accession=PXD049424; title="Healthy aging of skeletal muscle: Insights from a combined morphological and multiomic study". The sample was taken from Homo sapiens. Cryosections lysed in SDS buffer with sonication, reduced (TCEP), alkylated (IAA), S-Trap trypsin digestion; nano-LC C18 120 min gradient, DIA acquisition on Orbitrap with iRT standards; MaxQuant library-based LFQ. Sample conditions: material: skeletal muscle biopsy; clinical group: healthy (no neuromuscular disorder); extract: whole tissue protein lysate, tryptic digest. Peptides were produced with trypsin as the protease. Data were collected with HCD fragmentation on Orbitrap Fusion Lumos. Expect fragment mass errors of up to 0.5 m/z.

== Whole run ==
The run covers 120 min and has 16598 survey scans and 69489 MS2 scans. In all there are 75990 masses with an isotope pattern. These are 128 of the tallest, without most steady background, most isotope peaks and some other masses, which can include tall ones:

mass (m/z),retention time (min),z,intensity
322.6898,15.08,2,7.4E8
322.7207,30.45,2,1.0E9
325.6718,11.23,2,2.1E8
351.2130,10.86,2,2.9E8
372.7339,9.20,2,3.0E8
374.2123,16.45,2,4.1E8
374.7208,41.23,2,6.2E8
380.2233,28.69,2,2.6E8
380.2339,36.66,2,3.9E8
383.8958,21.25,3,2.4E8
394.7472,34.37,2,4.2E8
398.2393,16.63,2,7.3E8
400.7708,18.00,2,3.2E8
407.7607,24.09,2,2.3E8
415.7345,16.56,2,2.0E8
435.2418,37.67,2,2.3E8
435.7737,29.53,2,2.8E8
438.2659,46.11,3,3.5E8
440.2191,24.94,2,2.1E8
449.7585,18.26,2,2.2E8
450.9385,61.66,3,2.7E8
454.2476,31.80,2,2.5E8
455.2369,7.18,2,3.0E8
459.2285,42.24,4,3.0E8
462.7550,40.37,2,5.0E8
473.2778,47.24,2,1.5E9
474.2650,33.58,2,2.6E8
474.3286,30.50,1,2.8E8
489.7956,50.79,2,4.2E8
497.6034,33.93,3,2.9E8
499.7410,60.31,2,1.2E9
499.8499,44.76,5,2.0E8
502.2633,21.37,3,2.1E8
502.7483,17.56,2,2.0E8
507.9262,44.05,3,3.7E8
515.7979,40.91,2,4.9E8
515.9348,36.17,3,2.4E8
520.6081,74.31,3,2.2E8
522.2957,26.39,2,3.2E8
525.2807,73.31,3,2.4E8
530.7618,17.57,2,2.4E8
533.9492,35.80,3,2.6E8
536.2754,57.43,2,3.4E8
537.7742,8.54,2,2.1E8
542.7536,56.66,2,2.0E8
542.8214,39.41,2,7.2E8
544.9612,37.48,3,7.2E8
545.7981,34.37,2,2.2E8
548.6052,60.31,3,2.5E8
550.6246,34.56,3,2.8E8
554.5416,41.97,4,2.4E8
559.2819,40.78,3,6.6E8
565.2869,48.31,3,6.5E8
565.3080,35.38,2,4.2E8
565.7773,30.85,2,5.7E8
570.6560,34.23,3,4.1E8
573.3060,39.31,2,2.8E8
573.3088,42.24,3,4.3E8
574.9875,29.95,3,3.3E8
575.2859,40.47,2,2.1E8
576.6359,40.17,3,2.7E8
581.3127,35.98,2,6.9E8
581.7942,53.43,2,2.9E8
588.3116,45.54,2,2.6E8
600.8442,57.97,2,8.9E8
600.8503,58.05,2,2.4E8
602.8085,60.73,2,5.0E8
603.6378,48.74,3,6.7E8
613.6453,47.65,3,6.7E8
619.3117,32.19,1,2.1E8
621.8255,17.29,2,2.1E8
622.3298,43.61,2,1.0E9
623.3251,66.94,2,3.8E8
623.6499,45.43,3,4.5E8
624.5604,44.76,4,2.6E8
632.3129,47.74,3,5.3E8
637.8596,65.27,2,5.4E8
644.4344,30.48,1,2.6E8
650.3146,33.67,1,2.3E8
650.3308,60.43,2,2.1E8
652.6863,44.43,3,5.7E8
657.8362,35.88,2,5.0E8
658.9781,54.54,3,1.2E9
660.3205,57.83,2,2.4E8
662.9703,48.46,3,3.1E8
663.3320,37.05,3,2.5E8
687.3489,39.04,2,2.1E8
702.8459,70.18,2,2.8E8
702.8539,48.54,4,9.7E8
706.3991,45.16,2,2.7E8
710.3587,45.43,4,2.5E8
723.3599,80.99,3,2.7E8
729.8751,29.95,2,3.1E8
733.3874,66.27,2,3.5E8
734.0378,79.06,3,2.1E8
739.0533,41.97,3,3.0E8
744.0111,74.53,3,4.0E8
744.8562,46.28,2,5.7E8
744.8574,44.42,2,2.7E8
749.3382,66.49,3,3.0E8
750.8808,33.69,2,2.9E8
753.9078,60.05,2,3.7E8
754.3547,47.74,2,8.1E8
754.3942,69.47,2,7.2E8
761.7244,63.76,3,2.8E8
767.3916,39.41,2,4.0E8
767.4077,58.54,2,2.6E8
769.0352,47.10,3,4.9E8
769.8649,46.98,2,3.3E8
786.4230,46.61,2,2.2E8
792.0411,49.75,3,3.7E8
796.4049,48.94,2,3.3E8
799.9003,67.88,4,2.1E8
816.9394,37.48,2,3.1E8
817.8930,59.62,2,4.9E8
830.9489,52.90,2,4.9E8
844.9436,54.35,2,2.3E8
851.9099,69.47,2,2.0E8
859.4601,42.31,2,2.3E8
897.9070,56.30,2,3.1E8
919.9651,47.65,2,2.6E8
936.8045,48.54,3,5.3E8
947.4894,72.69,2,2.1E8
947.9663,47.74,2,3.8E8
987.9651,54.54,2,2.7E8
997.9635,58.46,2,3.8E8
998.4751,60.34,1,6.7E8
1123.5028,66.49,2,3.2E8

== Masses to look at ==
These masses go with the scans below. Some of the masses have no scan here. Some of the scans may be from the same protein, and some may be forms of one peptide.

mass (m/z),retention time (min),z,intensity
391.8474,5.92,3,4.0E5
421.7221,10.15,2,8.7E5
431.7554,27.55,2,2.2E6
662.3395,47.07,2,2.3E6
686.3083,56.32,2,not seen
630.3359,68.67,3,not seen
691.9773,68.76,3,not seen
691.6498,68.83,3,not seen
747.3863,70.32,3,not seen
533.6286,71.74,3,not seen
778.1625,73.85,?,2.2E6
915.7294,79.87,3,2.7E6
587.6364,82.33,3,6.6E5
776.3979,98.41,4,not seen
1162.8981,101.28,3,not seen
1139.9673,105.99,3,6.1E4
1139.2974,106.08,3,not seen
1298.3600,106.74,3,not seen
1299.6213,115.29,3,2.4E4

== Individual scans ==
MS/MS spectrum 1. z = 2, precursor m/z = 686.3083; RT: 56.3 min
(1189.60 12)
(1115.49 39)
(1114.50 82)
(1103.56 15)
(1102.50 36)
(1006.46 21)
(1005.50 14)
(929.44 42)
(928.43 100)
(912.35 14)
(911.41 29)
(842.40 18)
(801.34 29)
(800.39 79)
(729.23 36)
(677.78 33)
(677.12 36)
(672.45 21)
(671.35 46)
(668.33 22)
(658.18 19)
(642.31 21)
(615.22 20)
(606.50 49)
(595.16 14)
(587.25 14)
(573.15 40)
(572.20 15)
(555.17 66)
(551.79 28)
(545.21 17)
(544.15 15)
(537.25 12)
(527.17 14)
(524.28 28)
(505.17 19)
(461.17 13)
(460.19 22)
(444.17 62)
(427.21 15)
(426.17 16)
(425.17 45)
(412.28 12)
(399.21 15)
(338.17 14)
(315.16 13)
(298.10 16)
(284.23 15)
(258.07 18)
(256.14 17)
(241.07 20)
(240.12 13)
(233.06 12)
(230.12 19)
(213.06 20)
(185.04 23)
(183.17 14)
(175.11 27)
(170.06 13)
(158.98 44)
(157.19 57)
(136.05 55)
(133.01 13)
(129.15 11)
Fragment ions: 928.43 = y7; 1114.50 = y8; 800.39 = y6; 555.17 = b4-NH3; 444.17 = b3; 157.19 = y1-H2O; 136.05 = imm. Y; 606.50 = y9++; 671.35 = y5; 425.17 = y3; 158.98 = imm. W; 929.44 = y7 iso1; 1115.49 = y8 iso1; 677.12 = precursor-H2O++; 801.34 = y6 iso1; 911.41 = y7-NH3; 524.28 = y4; 175.11 = y1; 672.45 = y5 iso1; 1006.46 = a8; 230.12 = a2; 258.07 = b2; 572.20 = b4; 544.15 = a4; 338.17 = y2; 912.35 = y7-NH3 iso1; 133.01 = a1; 240.12 = b2-H2O
Best candidate: C(+57.02)PWQEFVSYR
Estimated confidence: very strong, 99%

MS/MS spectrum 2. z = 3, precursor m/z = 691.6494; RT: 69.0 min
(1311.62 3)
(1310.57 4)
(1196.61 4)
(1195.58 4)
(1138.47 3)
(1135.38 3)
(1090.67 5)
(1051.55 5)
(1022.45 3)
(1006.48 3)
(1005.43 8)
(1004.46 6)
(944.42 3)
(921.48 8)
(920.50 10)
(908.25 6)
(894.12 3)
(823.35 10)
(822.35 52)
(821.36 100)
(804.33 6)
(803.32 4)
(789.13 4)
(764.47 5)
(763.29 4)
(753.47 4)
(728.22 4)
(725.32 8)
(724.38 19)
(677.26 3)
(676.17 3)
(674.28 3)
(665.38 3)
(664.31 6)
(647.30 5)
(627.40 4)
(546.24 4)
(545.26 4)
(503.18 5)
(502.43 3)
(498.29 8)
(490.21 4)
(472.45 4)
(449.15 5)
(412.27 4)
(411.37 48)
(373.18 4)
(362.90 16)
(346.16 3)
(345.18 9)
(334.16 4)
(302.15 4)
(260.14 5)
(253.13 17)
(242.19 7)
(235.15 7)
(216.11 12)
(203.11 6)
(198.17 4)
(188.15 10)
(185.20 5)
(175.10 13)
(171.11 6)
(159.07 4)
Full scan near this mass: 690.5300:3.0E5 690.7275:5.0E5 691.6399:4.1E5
Fragment ions: 821.36 = y6; 822.35 = y6 iso1; 411.37 = y6++; 724.38 = y5; 362.90 = y5++; 175.10 = y1; 216.11 = b2; 188.15 = a2; 920.50 = y7; 345.18 = b3-H2O; 725.32 = y5 iso1; 498.29 = y3; 1005.43 = b9-NH3; 1004.46 = b9-H2O; 664.31 = b5; 1051.55 = y8; 1195.58 = y10; 1310.57 = y11; 159.07 = imm. W; 198.17 = b2-H2O; 763.29 = b6; 627.40 = y4; 1311.62 = y11 iso1; 1138.47 = y9; 1022.45 = b9; 1006.48 = b9-NH3 iso1
Best candidate: NTFWDVDGSMVPPEWHR
Estimated confidence: very strong, 99%

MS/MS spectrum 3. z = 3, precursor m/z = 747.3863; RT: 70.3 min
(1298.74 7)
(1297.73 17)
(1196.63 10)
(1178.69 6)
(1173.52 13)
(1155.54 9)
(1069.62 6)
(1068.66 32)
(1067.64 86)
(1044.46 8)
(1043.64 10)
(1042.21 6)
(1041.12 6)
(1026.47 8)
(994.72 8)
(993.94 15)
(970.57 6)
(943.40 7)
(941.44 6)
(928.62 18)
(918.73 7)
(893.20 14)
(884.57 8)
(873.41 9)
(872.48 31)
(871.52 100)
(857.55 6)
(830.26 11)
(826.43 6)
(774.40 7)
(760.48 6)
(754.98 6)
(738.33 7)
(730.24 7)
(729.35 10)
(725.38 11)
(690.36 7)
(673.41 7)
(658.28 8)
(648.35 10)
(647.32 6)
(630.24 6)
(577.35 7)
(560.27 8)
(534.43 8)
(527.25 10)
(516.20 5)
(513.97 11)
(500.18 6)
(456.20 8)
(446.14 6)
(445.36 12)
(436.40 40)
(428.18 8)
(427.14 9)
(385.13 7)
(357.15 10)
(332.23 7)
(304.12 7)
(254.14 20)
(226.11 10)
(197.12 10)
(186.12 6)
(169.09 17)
Fragment ions: 871.52 = y8; 1067.64 = y10; 436.40 = y8++; 1068.66 = y10 iso1; 872.48 = y8 iso1; 254.14 = b3; 928.62 = y18++; 1297.73 = y12; 993.94 = y19++; 893.20 = y17++; 1173.52 = b12; 445.36 = y4; 830.26 = b9; 513.97 = b11-H2O++; 1043.64 = y20++; 1196.63 = y11; 226.11 = a3; 357.15 = a4; 527.25 = b6; 1155.54 = b12-H2O; 456.20 = b5; 658.28 = b7; 534.43 = y10++; 1026.47 = b11-H2O; 560.27 = y5; 943.40 = b10; 673.41 = y6; 332.23 = y3; 1298.74 = y12 iso1; 774.40 = y7; 385.13 = b4; 1178.69 = y11-H2O; 857.55 = y16++; 970.57 = y9
Best candidate: GPVMAAMGDLTEPVPTLDLGKK
Estimated confidence: strong, 90%

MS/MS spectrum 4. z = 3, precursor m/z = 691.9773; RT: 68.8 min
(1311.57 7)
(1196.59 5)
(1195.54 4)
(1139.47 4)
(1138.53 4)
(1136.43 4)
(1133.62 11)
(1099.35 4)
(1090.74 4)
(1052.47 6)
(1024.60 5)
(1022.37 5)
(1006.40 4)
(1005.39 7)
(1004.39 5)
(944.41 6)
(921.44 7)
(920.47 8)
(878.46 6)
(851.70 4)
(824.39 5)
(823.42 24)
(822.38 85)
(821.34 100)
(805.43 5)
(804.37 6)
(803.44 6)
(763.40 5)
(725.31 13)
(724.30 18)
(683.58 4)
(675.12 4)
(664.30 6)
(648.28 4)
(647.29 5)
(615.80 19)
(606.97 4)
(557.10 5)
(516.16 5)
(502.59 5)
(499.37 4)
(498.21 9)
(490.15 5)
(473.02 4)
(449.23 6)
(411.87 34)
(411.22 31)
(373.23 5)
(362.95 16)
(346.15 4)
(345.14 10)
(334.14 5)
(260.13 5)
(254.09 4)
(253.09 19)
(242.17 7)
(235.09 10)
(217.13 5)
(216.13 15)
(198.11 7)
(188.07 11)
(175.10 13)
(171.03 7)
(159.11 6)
Compared with scan 2, this peptide measures about 0.98 Da heavier. Shared peaks include that scan's b2, b5, b9 and y6++.
Fragment ions: 822.38 = y6; 411.87 = y6++; 823.42 = y6 iso1; 724.30 = b13++; 216.13 = b2; 725.31 = y5; 188.07 = a2; 345.14 = b3-H2O; 1311.57 = y11; 1005.39 = b9-NH3; 198.11 = b2-H2O; 878.46 = b7; 804.37 = y6-H2O; 664.30 = b5; 1052.47 = y8; 1004.39 = b9-H2O; 1196.59 = y10; 1022.37 = b9; 1006.40 = b9-NH3 iso1; 1136.43 = b10-NH3
Best candidate: NTFWDVDGSMVPPEWHR(+0.98)
Estimated confidence: strong, 85%

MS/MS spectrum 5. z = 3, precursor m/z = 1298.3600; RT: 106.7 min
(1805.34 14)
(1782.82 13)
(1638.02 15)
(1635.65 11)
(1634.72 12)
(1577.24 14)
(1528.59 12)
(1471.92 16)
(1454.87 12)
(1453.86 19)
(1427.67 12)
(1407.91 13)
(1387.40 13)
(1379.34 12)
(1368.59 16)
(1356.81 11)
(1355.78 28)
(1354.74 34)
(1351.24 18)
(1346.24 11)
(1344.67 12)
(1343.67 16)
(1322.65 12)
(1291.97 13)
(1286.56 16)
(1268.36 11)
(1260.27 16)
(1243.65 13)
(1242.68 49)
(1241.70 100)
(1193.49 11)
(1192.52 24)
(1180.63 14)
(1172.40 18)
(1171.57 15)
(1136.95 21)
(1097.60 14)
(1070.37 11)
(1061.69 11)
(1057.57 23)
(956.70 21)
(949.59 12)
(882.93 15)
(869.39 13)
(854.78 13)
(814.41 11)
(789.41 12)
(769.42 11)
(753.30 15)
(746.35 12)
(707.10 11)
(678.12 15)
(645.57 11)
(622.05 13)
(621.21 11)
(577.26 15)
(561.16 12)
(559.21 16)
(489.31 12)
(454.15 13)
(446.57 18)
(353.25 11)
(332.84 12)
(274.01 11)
Fragment ions: no assignments
Best candidate: no confident match

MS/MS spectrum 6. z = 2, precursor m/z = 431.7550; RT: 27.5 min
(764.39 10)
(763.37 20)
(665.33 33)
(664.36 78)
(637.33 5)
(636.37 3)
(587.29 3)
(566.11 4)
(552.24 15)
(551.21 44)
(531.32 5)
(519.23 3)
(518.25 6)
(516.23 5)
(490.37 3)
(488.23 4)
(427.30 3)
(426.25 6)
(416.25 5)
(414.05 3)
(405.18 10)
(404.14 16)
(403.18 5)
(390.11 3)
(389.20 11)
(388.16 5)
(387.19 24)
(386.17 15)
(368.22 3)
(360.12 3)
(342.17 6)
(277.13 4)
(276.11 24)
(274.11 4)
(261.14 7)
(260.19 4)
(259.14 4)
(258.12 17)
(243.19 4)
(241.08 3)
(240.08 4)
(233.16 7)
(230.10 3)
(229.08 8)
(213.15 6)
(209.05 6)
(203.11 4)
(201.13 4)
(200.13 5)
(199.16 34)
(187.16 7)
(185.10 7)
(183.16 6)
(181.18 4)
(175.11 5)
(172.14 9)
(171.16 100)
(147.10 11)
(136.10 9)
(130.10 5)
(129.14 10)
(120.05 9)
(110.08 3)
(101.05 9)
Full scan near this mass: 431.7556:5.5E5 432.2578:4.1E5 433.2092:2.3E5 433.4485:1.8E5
Fragment ions: 171.16 = a2; 664.36 = y5; 551.21 = y4; 199.16 = b2; 665.33 = y5 iso1; 387.19 = y3-NH3; 276.11 = y2; 763.37 = y6; 258.12 = y2-H2O; 404.14 = y3; 552.24 = y4 iso1; 386.17 = y3-H2O; 147.10 = y1; 764.39 = y6 iso1; 129.14 = y1-H2O; 120.05 = imm. F; 388.16 = y3-NH3 iso1; 181.18 = b2-H2O; 587.29 = b5
Best candidate: VVIFQEK
Estimated confidence: very strong, 99%

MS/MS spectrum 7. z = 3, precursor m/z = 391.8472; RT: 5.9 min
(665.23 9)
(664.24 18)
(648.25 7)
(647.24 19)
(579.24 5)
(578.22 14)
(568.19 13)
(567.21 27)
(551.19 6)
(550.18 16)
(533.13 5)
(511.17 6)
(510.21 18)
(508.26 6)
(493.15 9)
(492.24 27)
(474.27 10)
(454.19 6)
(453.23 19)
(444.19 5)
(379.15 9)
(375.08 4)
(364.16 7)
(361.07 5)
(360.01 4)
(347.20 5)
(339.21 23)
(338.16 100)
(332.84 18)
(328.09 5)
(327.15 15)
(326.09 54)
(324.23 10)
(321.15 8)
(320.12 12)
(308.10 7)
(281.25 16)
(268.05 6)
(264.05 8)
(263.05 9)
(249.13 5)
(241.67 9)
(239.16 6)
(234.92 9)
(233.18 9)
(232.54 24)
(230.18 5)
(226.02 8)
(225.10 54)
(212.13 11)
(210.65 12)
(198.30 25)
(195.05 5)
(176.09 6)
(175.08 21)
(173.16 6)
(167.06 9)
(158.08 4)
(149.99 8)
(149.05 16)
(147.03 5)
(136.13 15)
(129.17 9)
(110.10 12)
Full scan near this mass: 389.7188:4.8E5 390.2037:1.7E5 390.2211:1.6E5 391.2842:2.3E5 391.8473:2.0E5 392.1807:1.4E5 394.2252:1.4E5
Fragment ions: 338.16 = y2; 225.10 = b2; 326.09 = b3; 567.21 = y4; 492.24 = b5-H2O; 175.08 = y1; 453.23 = y3; 647.24 = y5-NH3; 510.21 = b5; 664.24 = y5; 332.84 = y5++; 550.18 = y4-NH3; 136.13 = imm. Y; 568.19 = y4 iso1; 320.12 = y2-H2O; 110.10 = imm. H; 212.13 = b4++; 493.15 = b5-H2O iso1; 665.23 = y5 iso1; 648.25 = y5-NH3 iso1; 308.10 = b3-H2O; 454.19 = y3 iso1; 511.17 = b5 iso1; 551.19 = y4-NH3 iso1; 361.07 = b7++; 158.08 = y1-NH3
Best candidate: SHTPSPNDYR
Estimated confidence: very strong, 99%

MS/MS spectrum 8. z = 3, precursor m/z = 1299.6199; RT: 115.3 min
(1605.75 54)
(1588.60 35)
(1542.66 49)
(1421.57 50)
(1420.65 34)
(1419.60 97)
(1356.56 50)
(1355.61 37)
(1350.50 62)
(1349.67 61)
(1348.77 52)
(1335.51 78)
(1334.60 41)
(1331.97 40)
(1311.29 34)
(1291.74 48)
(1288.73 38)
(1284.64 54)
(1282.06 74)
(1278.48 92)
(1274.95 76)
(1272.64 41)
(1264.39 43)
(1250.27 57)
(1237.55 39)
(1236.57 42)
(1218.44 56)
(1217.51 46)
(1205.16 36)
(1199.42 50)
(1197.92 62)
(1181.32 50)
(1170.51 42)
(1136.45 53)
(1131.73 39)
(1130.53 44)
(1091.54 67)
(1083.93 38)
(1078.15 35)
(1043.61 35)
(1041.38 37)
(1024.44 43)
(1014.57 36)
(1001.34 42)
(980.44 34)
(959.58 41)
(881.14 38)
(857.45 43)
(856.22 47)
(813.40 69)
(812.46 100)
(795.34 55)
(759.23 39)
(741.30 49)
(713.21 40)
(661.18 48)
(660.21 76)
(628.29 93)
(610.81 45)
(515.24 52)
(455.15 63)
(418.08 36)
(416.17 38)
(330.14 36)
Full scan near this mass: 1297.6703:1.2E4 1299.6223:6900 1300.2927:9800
Fragment ions: 1419.60 = y13; 660.21 = y6; 1274.95 = b23++; 1282.06 = y23++; 1605.75 = y14; 1136.45 = b10; 1348.77 = y12; 1130.53 = y10; 1024.44 = y18++; 1001.34 = y9; 1334.60 = b12; 759.23 = y7; 416.17 = y4; 1420.65 = y13 iso1
Best candidate: EFFPLDESGNVVPSDTNILDTWAAM(+15.99)EELVDEGLVK isolated at M+1
Estimated confidence: weak, 45%
Other possibilities: EFFPLDESGNVVPSDTN(+0.98)ILDTWAAM(+15.99)EELVDEGLVK, very weak, 30%
Either deamidation, or the instrument picked a heavier isotope.

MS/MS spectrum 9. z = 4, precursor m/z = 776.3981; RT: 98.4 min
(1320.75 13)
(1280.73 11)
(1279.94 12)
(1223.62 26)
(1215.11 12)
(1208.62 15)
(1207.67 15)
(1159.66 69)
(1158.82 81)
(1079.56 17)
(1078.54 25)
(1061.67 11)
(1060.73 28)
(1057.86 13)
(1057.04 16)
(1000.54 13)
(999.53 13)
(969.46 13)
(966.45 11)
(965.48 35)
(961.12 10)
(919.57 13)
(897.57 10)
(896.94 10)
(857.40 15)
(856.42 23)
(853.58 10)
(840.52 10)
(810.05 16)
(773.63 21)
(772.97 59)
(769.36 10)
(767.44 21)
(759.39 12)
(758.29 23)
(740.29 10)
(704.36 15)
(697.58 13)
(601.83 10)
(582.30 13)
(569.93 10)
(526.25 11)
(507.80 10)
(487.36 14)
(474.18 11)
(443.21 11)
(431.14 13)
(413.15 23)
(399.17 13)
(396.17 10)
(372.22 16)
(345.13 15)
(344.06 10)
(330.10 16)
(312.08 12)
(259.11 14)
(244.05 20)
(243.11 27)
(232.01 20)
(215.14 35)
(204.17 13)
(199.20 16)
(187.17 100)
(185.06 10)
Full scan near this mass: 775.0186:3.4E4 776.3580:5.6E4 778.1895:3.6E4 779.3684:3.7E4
Fragment ions: 187.17 = a2; 1158.82 = y21++; 772.97 = y21+++; 215.14 = b2; 1223.62 = y22++; 413.15 = b4-H2O; 431.14 = b4; 999.53 = y9; 204.17 = y2; 961.12 = y17++; 896.94 = y16++; 344.06 = b3; 840.52 = y15++
Best candidate: TIESILEPVAQ(+0.98)QISHLVIMHEEGEVDGK
Estimated confidence: very weak, 35%
Other possibilities: TIESILEPVAQQ(+0.98)ISHLVIMHEEGEVDGK, very weak, 20%; TIESILEPVAQQISHLVIMHEEGEVDGK isolated at M+1, very weak, 15%

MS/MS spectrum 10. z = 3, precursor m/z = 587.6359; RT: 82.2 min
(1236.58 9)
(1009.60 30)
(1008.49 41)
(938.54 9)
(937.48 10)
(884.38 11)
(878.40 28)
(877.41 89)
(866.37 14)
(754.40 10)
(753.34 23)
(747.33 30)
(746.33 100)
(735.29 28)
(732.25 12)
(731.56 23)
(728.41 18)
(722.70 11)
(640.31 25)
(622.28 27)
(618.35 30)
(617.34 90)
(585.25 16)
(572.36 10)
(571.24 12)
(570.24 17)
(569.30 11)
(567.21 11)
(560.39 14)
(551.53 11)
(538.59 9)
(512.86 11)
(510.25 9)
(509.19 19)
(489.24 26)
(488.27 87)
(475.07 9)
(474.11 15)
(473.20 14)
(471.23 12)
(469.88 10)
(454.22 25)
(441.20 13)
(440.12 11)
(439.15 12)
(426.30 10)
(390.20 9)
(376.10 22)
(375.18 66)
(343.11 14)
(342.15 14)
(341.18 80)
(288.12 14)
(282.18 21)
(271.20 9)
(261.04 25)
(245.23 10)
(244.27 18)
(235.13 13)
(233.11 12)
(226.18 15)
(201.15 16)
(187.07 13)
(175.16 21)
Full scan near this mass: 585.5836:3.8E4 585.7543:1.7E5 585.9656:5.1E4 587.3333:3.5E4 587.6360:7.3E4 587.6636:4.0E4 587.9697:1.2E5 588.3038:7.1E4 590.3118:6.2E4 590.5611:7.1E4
Fragment ions: 746.33 = y6; 617.34 = y5; 877.41 = y7; 488.27 = y4; 375.18 = y3; 1008.49 = y8; 618.35 = y5 iso1; 747.33 = y6 iso1; 1009.60 = y8 iso1; 878.40 = y7 iso1; 622.28 = b6-H2O; 489.24 = y4 iso1; 640.31 = b6; 753.34 = b7; 731.56 = y12++; 376.10 = y3 iso1; 175.16 = y1; 282.18 = b3-H2O; 728.41 = y6-H2O or b13-H2O++; 201.15 = b2; 866.37 = b8-H2O; 288.12 = y2; 439.15 = y7++; 471.23 = y4-NH3; 884.38 = b8; 754.40 = b7 iso1; 1236.58 = y10
Best candidate: LSVPQDLMMEELSLR
Estimated confidence: very strong, 99%

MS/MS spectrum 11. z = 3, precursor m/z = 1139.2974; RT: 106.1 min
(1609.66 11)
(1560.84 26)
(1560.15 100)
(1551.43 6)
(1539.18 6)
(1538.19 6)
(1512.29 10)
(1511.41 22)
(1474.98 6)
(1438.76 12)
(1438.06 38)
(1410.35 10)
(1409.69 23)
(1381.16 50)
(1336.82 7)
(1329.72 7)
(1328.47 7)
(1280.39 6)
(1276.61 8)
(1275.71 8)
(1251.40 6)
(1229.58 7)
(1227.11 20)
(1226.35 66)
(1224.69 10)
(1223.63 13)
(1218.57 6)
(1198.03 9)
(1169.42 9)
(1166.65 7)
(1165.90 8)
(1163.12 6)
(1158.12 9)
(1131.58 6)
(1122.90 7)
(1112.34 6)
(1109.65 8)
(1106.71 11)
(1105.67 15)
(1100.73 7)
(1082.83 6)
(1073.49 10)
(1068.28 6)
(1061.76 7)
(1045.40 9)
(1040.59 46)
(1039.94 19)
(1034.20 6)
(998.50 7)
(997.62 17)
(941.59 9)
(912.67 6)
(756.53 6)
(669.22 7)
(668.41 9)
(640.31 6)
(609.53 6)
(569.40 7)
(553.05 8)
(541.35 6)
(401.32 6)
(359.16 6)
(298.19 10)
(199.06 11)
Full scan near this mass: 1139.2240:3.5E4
Fragment ions: 1560.15 = y30++; 1226.35 = y23++; 1381.16 = y26++; 1040.59 = b21++; 1438.06 = y28++; 1409.69 = y27++; 1511.41 = y29++; 997.62 = y9; 1105.67 = y32+++; 1223.63 = y11; 1609.66 = y31++; 199.06 = b2; 298.19 = b3; 1073.49 = y31+++; 1224.69 = y11 iso1; 1198.03 = y22++; 1045.40 = y19++; 1169.42 = y21++; 1109.65 = y10-NH3 or y20-H2O++; 1275.71 = y24++; 998.50 = y9 iso1; 1336.82 = y12; 401.32 = y3
Best candidate: TPVPFGGPLVGGTFPRPGTPFIPEPLSGLELLR
Estimated confidence: strong, 90%

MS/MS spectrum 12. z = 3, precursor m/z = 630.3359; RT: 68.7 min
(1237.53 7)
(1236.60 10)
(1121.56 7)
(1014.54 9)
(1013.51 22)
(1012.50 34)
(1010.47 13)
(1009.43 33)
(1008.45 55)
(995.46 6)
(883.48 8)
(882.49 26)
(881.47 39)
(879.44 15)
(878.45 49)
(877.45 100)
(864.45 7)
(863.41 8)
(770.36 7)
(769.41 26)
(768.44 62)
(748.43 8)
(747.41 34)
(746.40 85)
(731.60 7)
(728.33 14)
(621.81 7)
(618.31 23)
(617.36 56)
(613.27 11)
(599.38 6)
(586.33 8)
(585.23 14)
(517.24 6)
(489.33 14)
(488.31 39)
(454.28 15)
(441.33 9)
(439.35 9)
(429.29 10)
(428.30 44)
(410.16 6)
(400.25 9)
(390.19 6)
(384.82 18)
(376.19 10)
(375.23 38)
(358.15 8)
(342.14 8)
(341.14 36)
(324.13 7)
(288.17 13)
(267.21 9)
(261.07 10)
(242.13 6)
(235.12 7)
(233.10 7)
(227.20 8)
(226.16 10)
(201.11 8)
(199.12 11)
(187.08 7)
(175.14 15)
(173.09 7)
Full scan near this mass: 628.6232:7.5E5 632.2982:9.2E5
Relative to scan 10, the neutral mass is about 128.10 Da heavier. Shared peaks include that scan's y4, y5, y6, y7, y7++, y8, y10 and y12++. Moved by the same mass: scan 10's b6 to 768.44 (b7 here), b8 to 1012.50 (b9 here).
Fragment ions: 877.45 = y7; 746.40 = y6; 768.44 = b7; 617.36 = y5; 1008.45 = y8; 878.45 = y7 iso1; 428.30 = b4; 488.31 = y4; 375.23 = y3; 1012.50 = b9; 747.41 = y6 iso1; 1009.43 = y8 iso1; 769.41 = b7 iso1; 618.31 = y5 iso1; 1013.51 = b9 iso1; 384.82 = b7++; 175.14 = y1; 489.33 = y4 iso1; 728.33 = y6-H2O; 288.17 = y2; 376.19 = y3 iso1; 429.29 = b4 iso1; 1236.60 = y10; 441.33 = b8++; 400.25 = a4; 439.35 = y7++; 358.15 = y3-NH3; 863.41 = b8-H2O; 1237.53 = y10 iso1; 731.60 = y12++; 1121.56 = y9; 599.38 = y5-H2O; 242.13 = b2; 995.46 = b9-NH3
Best candidate: KLSVPQDLMMEELSLR
Estimated confidence: very strong, 99%

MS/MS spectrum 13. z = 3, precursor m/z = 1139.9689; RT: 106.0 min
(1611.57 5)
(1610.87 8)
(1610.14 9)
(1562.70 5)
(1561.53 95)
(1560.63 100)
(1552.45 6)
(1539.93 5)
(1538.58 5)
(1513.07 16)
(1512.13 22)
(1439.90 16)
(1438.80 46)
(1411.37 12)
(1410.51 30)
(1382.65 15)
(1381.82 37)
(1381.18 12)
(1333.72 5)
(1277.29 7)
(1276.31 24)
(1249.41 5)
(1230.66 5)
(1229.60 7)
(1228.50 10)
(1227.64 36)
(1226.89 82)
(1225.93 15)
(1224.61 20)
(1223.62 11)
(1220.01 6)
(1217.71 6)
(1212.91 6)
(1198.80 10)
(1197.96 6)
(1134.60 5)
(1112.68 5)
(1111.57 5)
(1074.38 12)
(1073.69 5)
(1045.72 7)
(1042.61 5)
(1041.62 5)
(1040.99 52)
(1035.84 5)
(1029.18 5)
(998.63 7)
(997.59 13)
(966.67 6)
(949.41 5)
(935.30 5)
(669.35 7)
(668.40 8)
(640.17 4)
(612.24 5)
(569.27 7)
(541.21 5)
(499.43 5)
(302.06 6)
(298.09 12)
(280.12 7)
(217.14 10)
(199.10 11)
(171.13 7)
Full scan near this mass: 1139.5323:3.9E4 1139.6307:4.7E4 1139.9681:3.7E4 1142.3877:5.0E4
Fragment ions: 1040.99 = b21++; 1225.93 = y23++; 997.59 = y9; 298.09 = b3; 1381.18 = y26++; 199.10 = b2; 1223.62 = y11; 280.12 = b3-H2O; 998.63 = y9 iso1; 171.13 = a2; 1197.96 = y22++; 499.43 = y9++; 612.24 = y11++
Best candidate: TPVPFGGPLVGGTFPRPGTPFIPEPLSGLELLR isolated at M+2
Estimated confidence: moderate, 75%

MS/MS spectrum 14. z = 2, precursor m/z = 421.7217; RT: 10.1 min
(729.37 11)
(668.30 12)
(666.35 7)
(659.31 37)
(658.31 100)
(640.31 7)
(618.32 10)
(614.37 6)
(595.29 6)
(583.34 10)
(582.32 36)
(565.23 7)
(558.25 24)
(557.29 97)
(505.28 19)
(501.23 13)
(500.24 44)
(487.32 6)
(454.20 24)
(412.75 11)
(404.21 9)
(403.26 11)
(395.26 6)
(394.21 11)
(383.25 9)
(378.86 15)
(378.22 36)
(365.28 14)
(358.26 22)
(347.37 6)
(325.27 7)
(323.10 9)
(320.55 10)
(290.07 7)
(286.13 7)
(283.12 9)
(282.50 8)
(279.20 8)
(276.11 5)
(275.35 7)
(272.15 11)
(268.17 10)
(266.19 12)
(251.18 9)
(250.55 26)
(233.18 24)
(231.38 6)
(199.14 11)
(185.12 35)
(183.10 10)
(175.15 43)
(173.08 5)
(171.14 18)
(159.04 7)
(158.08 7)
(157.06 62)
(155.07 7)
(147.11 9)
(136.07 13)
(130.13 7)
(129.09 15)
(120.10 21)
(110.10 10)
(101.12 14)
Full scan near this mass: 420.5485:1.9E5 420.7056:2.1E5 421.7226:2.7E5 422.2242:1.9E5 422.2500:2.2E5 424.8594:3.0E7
Fragment ions: 658.31 = y6; 557.29 = y5; 157.06 = a2; 500.24 = y4; 175.15 = y1; 659.31 = y6 iso1; 378.22 = y7++; 185.12 = b2; 558.25 = y5 iso1; 501.23 = y4 iso1; 668.30 = b7; 272.15 = y2-H2O; 412.75 = precursor-H2O++; 403.26 = y3; 268.17 = b3-H2O; 279.20 = y5++; 290.07 = y2; 286.13 = b3; 325.27 = b4-H2O
Best candidate: SPTGPLDR
Estimated confidence: very strong, 99%

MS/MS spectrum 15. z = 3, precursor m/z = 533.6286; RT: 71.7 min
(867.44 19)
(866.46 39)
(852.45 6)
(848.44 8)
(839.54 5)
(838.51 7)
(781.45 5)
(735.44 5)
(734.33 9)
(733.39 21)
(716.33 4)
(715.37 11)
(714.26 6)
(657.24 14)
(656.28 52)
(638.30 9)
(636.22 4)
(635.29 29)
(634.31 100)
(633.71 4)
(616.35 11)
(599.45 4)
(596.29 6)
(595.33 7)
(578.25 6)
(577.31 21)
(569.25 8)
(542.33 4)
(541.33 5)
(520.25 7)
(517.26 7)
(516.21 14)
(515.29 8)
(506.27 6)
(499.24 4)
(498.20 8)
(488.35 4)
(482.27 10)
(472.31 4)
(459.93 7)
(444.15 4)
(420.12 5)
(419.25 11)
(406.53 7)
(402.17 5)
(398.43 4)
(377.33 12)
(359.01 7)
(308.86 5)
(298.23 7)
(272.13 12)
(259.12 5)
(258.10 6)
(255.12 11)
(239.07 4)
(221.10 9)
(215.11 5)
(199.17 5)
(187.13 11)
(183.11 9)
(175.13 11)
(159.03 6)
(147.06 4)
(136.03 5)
Against scan 11, this peptide measures about 1817.01 Da lighter. Shared peaks include that scan's b2 and b3. Shifted by that mass, divided by the ion's charge: that scan's y26++ to 472.31 (y9++ here).
Fragment ions: 634.31 = y6; 656.28 = b7; 866.46 = b9; 635.29 = y6 iso1; 733.39 = y7; 577.31 = y5; 867.44 = b9 iso1; 657.24 = b7 iso1; 272.13 = y2; 377.33 = b8++; 715.37 = y7-H2O; 419.25 = y3; 616.35 = y6-H2O; 175.13 = y1; 255.12 = y2-NH3; 734.33 = y7 iso1; 638.30 = b7-H2O; 848.44 = b9-H2O; 298.23 = b3; 520.25 = y4; 578.25 = y5 iso1; 402.17 = y3-NH3; 199.17 = b2; 599.45 = b6; 472.31 = y9++
Best candidate: TPVPFGGPLVGGTFPR
Estimated confidence: very strong, 99%

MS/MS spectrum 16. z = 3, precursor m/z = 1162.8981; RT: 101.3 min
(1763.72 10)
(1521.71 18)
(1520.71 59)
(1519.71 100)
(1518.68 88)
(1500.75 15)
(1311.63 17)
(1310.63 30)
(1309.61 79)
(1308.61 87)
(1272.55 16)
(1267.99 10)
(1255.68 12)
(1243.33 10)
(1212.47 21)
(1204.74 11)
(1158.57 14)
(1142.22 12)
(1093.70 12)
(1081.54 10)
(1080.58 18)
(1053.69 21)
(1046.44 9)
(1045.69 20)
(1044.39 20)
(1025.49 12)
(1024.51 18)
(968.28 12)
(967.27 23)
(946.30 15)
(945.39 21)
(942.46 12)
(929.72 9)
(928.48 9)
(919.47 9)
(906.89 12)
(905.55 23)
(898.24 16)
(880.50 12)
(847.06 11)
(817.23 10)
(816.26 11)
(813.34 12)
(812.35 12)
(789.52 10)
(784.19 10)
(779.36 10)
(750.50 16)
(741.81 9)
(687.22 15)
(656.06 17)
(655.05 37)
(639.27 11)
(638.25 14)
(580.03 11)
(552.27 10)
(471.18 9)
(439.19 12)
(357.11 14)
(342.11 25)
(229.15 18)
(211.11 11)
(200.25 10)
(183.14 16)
Fragment ions: 1519.71 = y13 iso1; 1518.68 = y13; 1308.61 = y11; 1309.61 = y11 iso1; 655.05 = y11++; 967.27 = y8; 945.39 = b8; 1044.39 = b9; 1024.51 = b18-H2O++; 1080.58 = y9; 750.50 = b13++; 687.22 = b6; 1500.75 = y13-H2O; 946.30 = b8 iso1; 638.25 = y5; 1158.57 = b10; 880.50 = y7; 968.28 = y8 iso1; 816.26 = b7; 580.03 = b10++; 1081.54 = y9 iso1; 919.47 = b16-H2O++; 928.48 = b16++
Best candidate: SNDKELEEVNLNNIQDIPIPMLSELC(+57.02)EAMK
Estimated confidence: strong, 90%

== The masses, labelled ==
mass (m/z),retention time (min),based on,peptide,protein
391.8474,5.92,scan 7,SHTPSPNDYR,MYOZ3
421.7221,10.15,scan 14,SPTGPLDR,TMOD4
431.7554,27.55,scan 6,VVIFQEK,CAVIN4
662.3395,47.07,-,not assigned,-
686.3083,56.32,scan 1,C(+57.02)PWQEFVSYR,MYOZ3
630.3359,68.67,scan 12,KLSVPQDLMMEELSLR,MYOZ3
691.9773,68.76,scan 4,NTFWDVDGSMVPPEWHR(+0.98),NDUFA12
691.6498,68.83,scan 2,NTFWDVDGSMVPPEWHR,NDUFA12
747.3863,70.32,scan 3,GPVMAAMGDLTEPVPTLDLGKK,MYOZ3
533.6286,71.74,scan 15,TPVPFGGPLVGGTFPR,MYOZ3
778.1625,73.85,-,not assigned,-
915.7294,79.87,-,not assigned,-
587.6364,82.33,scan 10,LSVPQDLMMEELSLR,MYOZ3
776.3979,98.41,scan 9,TIESILEPVAQ(+0.98)QISHLVIMHEEGEVDGK (only a guess),"VCL, if the peptide is right"
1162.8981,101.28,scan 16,SNDKELEEVNLNNIQDIPIPMLSELC(+57.02)EAMK,TMOD4
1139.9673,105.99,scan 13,TPVPFGGPLVGGTFPRPGTPFIPEPLSGLELLR isolated at M+2 (uncertain),"MYOZ3, if the peptide is right"
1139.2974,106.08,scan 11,TPVPFGGPLVGGTFPRPGTPFIPEPLSGLELLR,MYOZ3
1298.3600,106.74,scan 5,not assigned,-
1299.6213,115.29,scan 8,EFFPLDESGNVVPSDTNILDTWAAM(+15.99)EELVDEGLVK isolated at M+1 (only a guess),"AKR1B1, if the peptide is right"

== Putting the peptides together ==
- Scans 1, 3, 7, 10, 11, 12 and 15: 7 peptides of Myozenin-3 (MYOZ3, Q8TDC0). These scans cover residues 8-44, 166-175, 183-192 and 197-229 of its 251 residues. Scan 13 may belong here too.
- Scans 14 and 16: 2 peptides of Tropomodulin-4 (TMOD4, Q9NZQ9). These scans cover residues 58-65 and 192-221 of its 345 residues.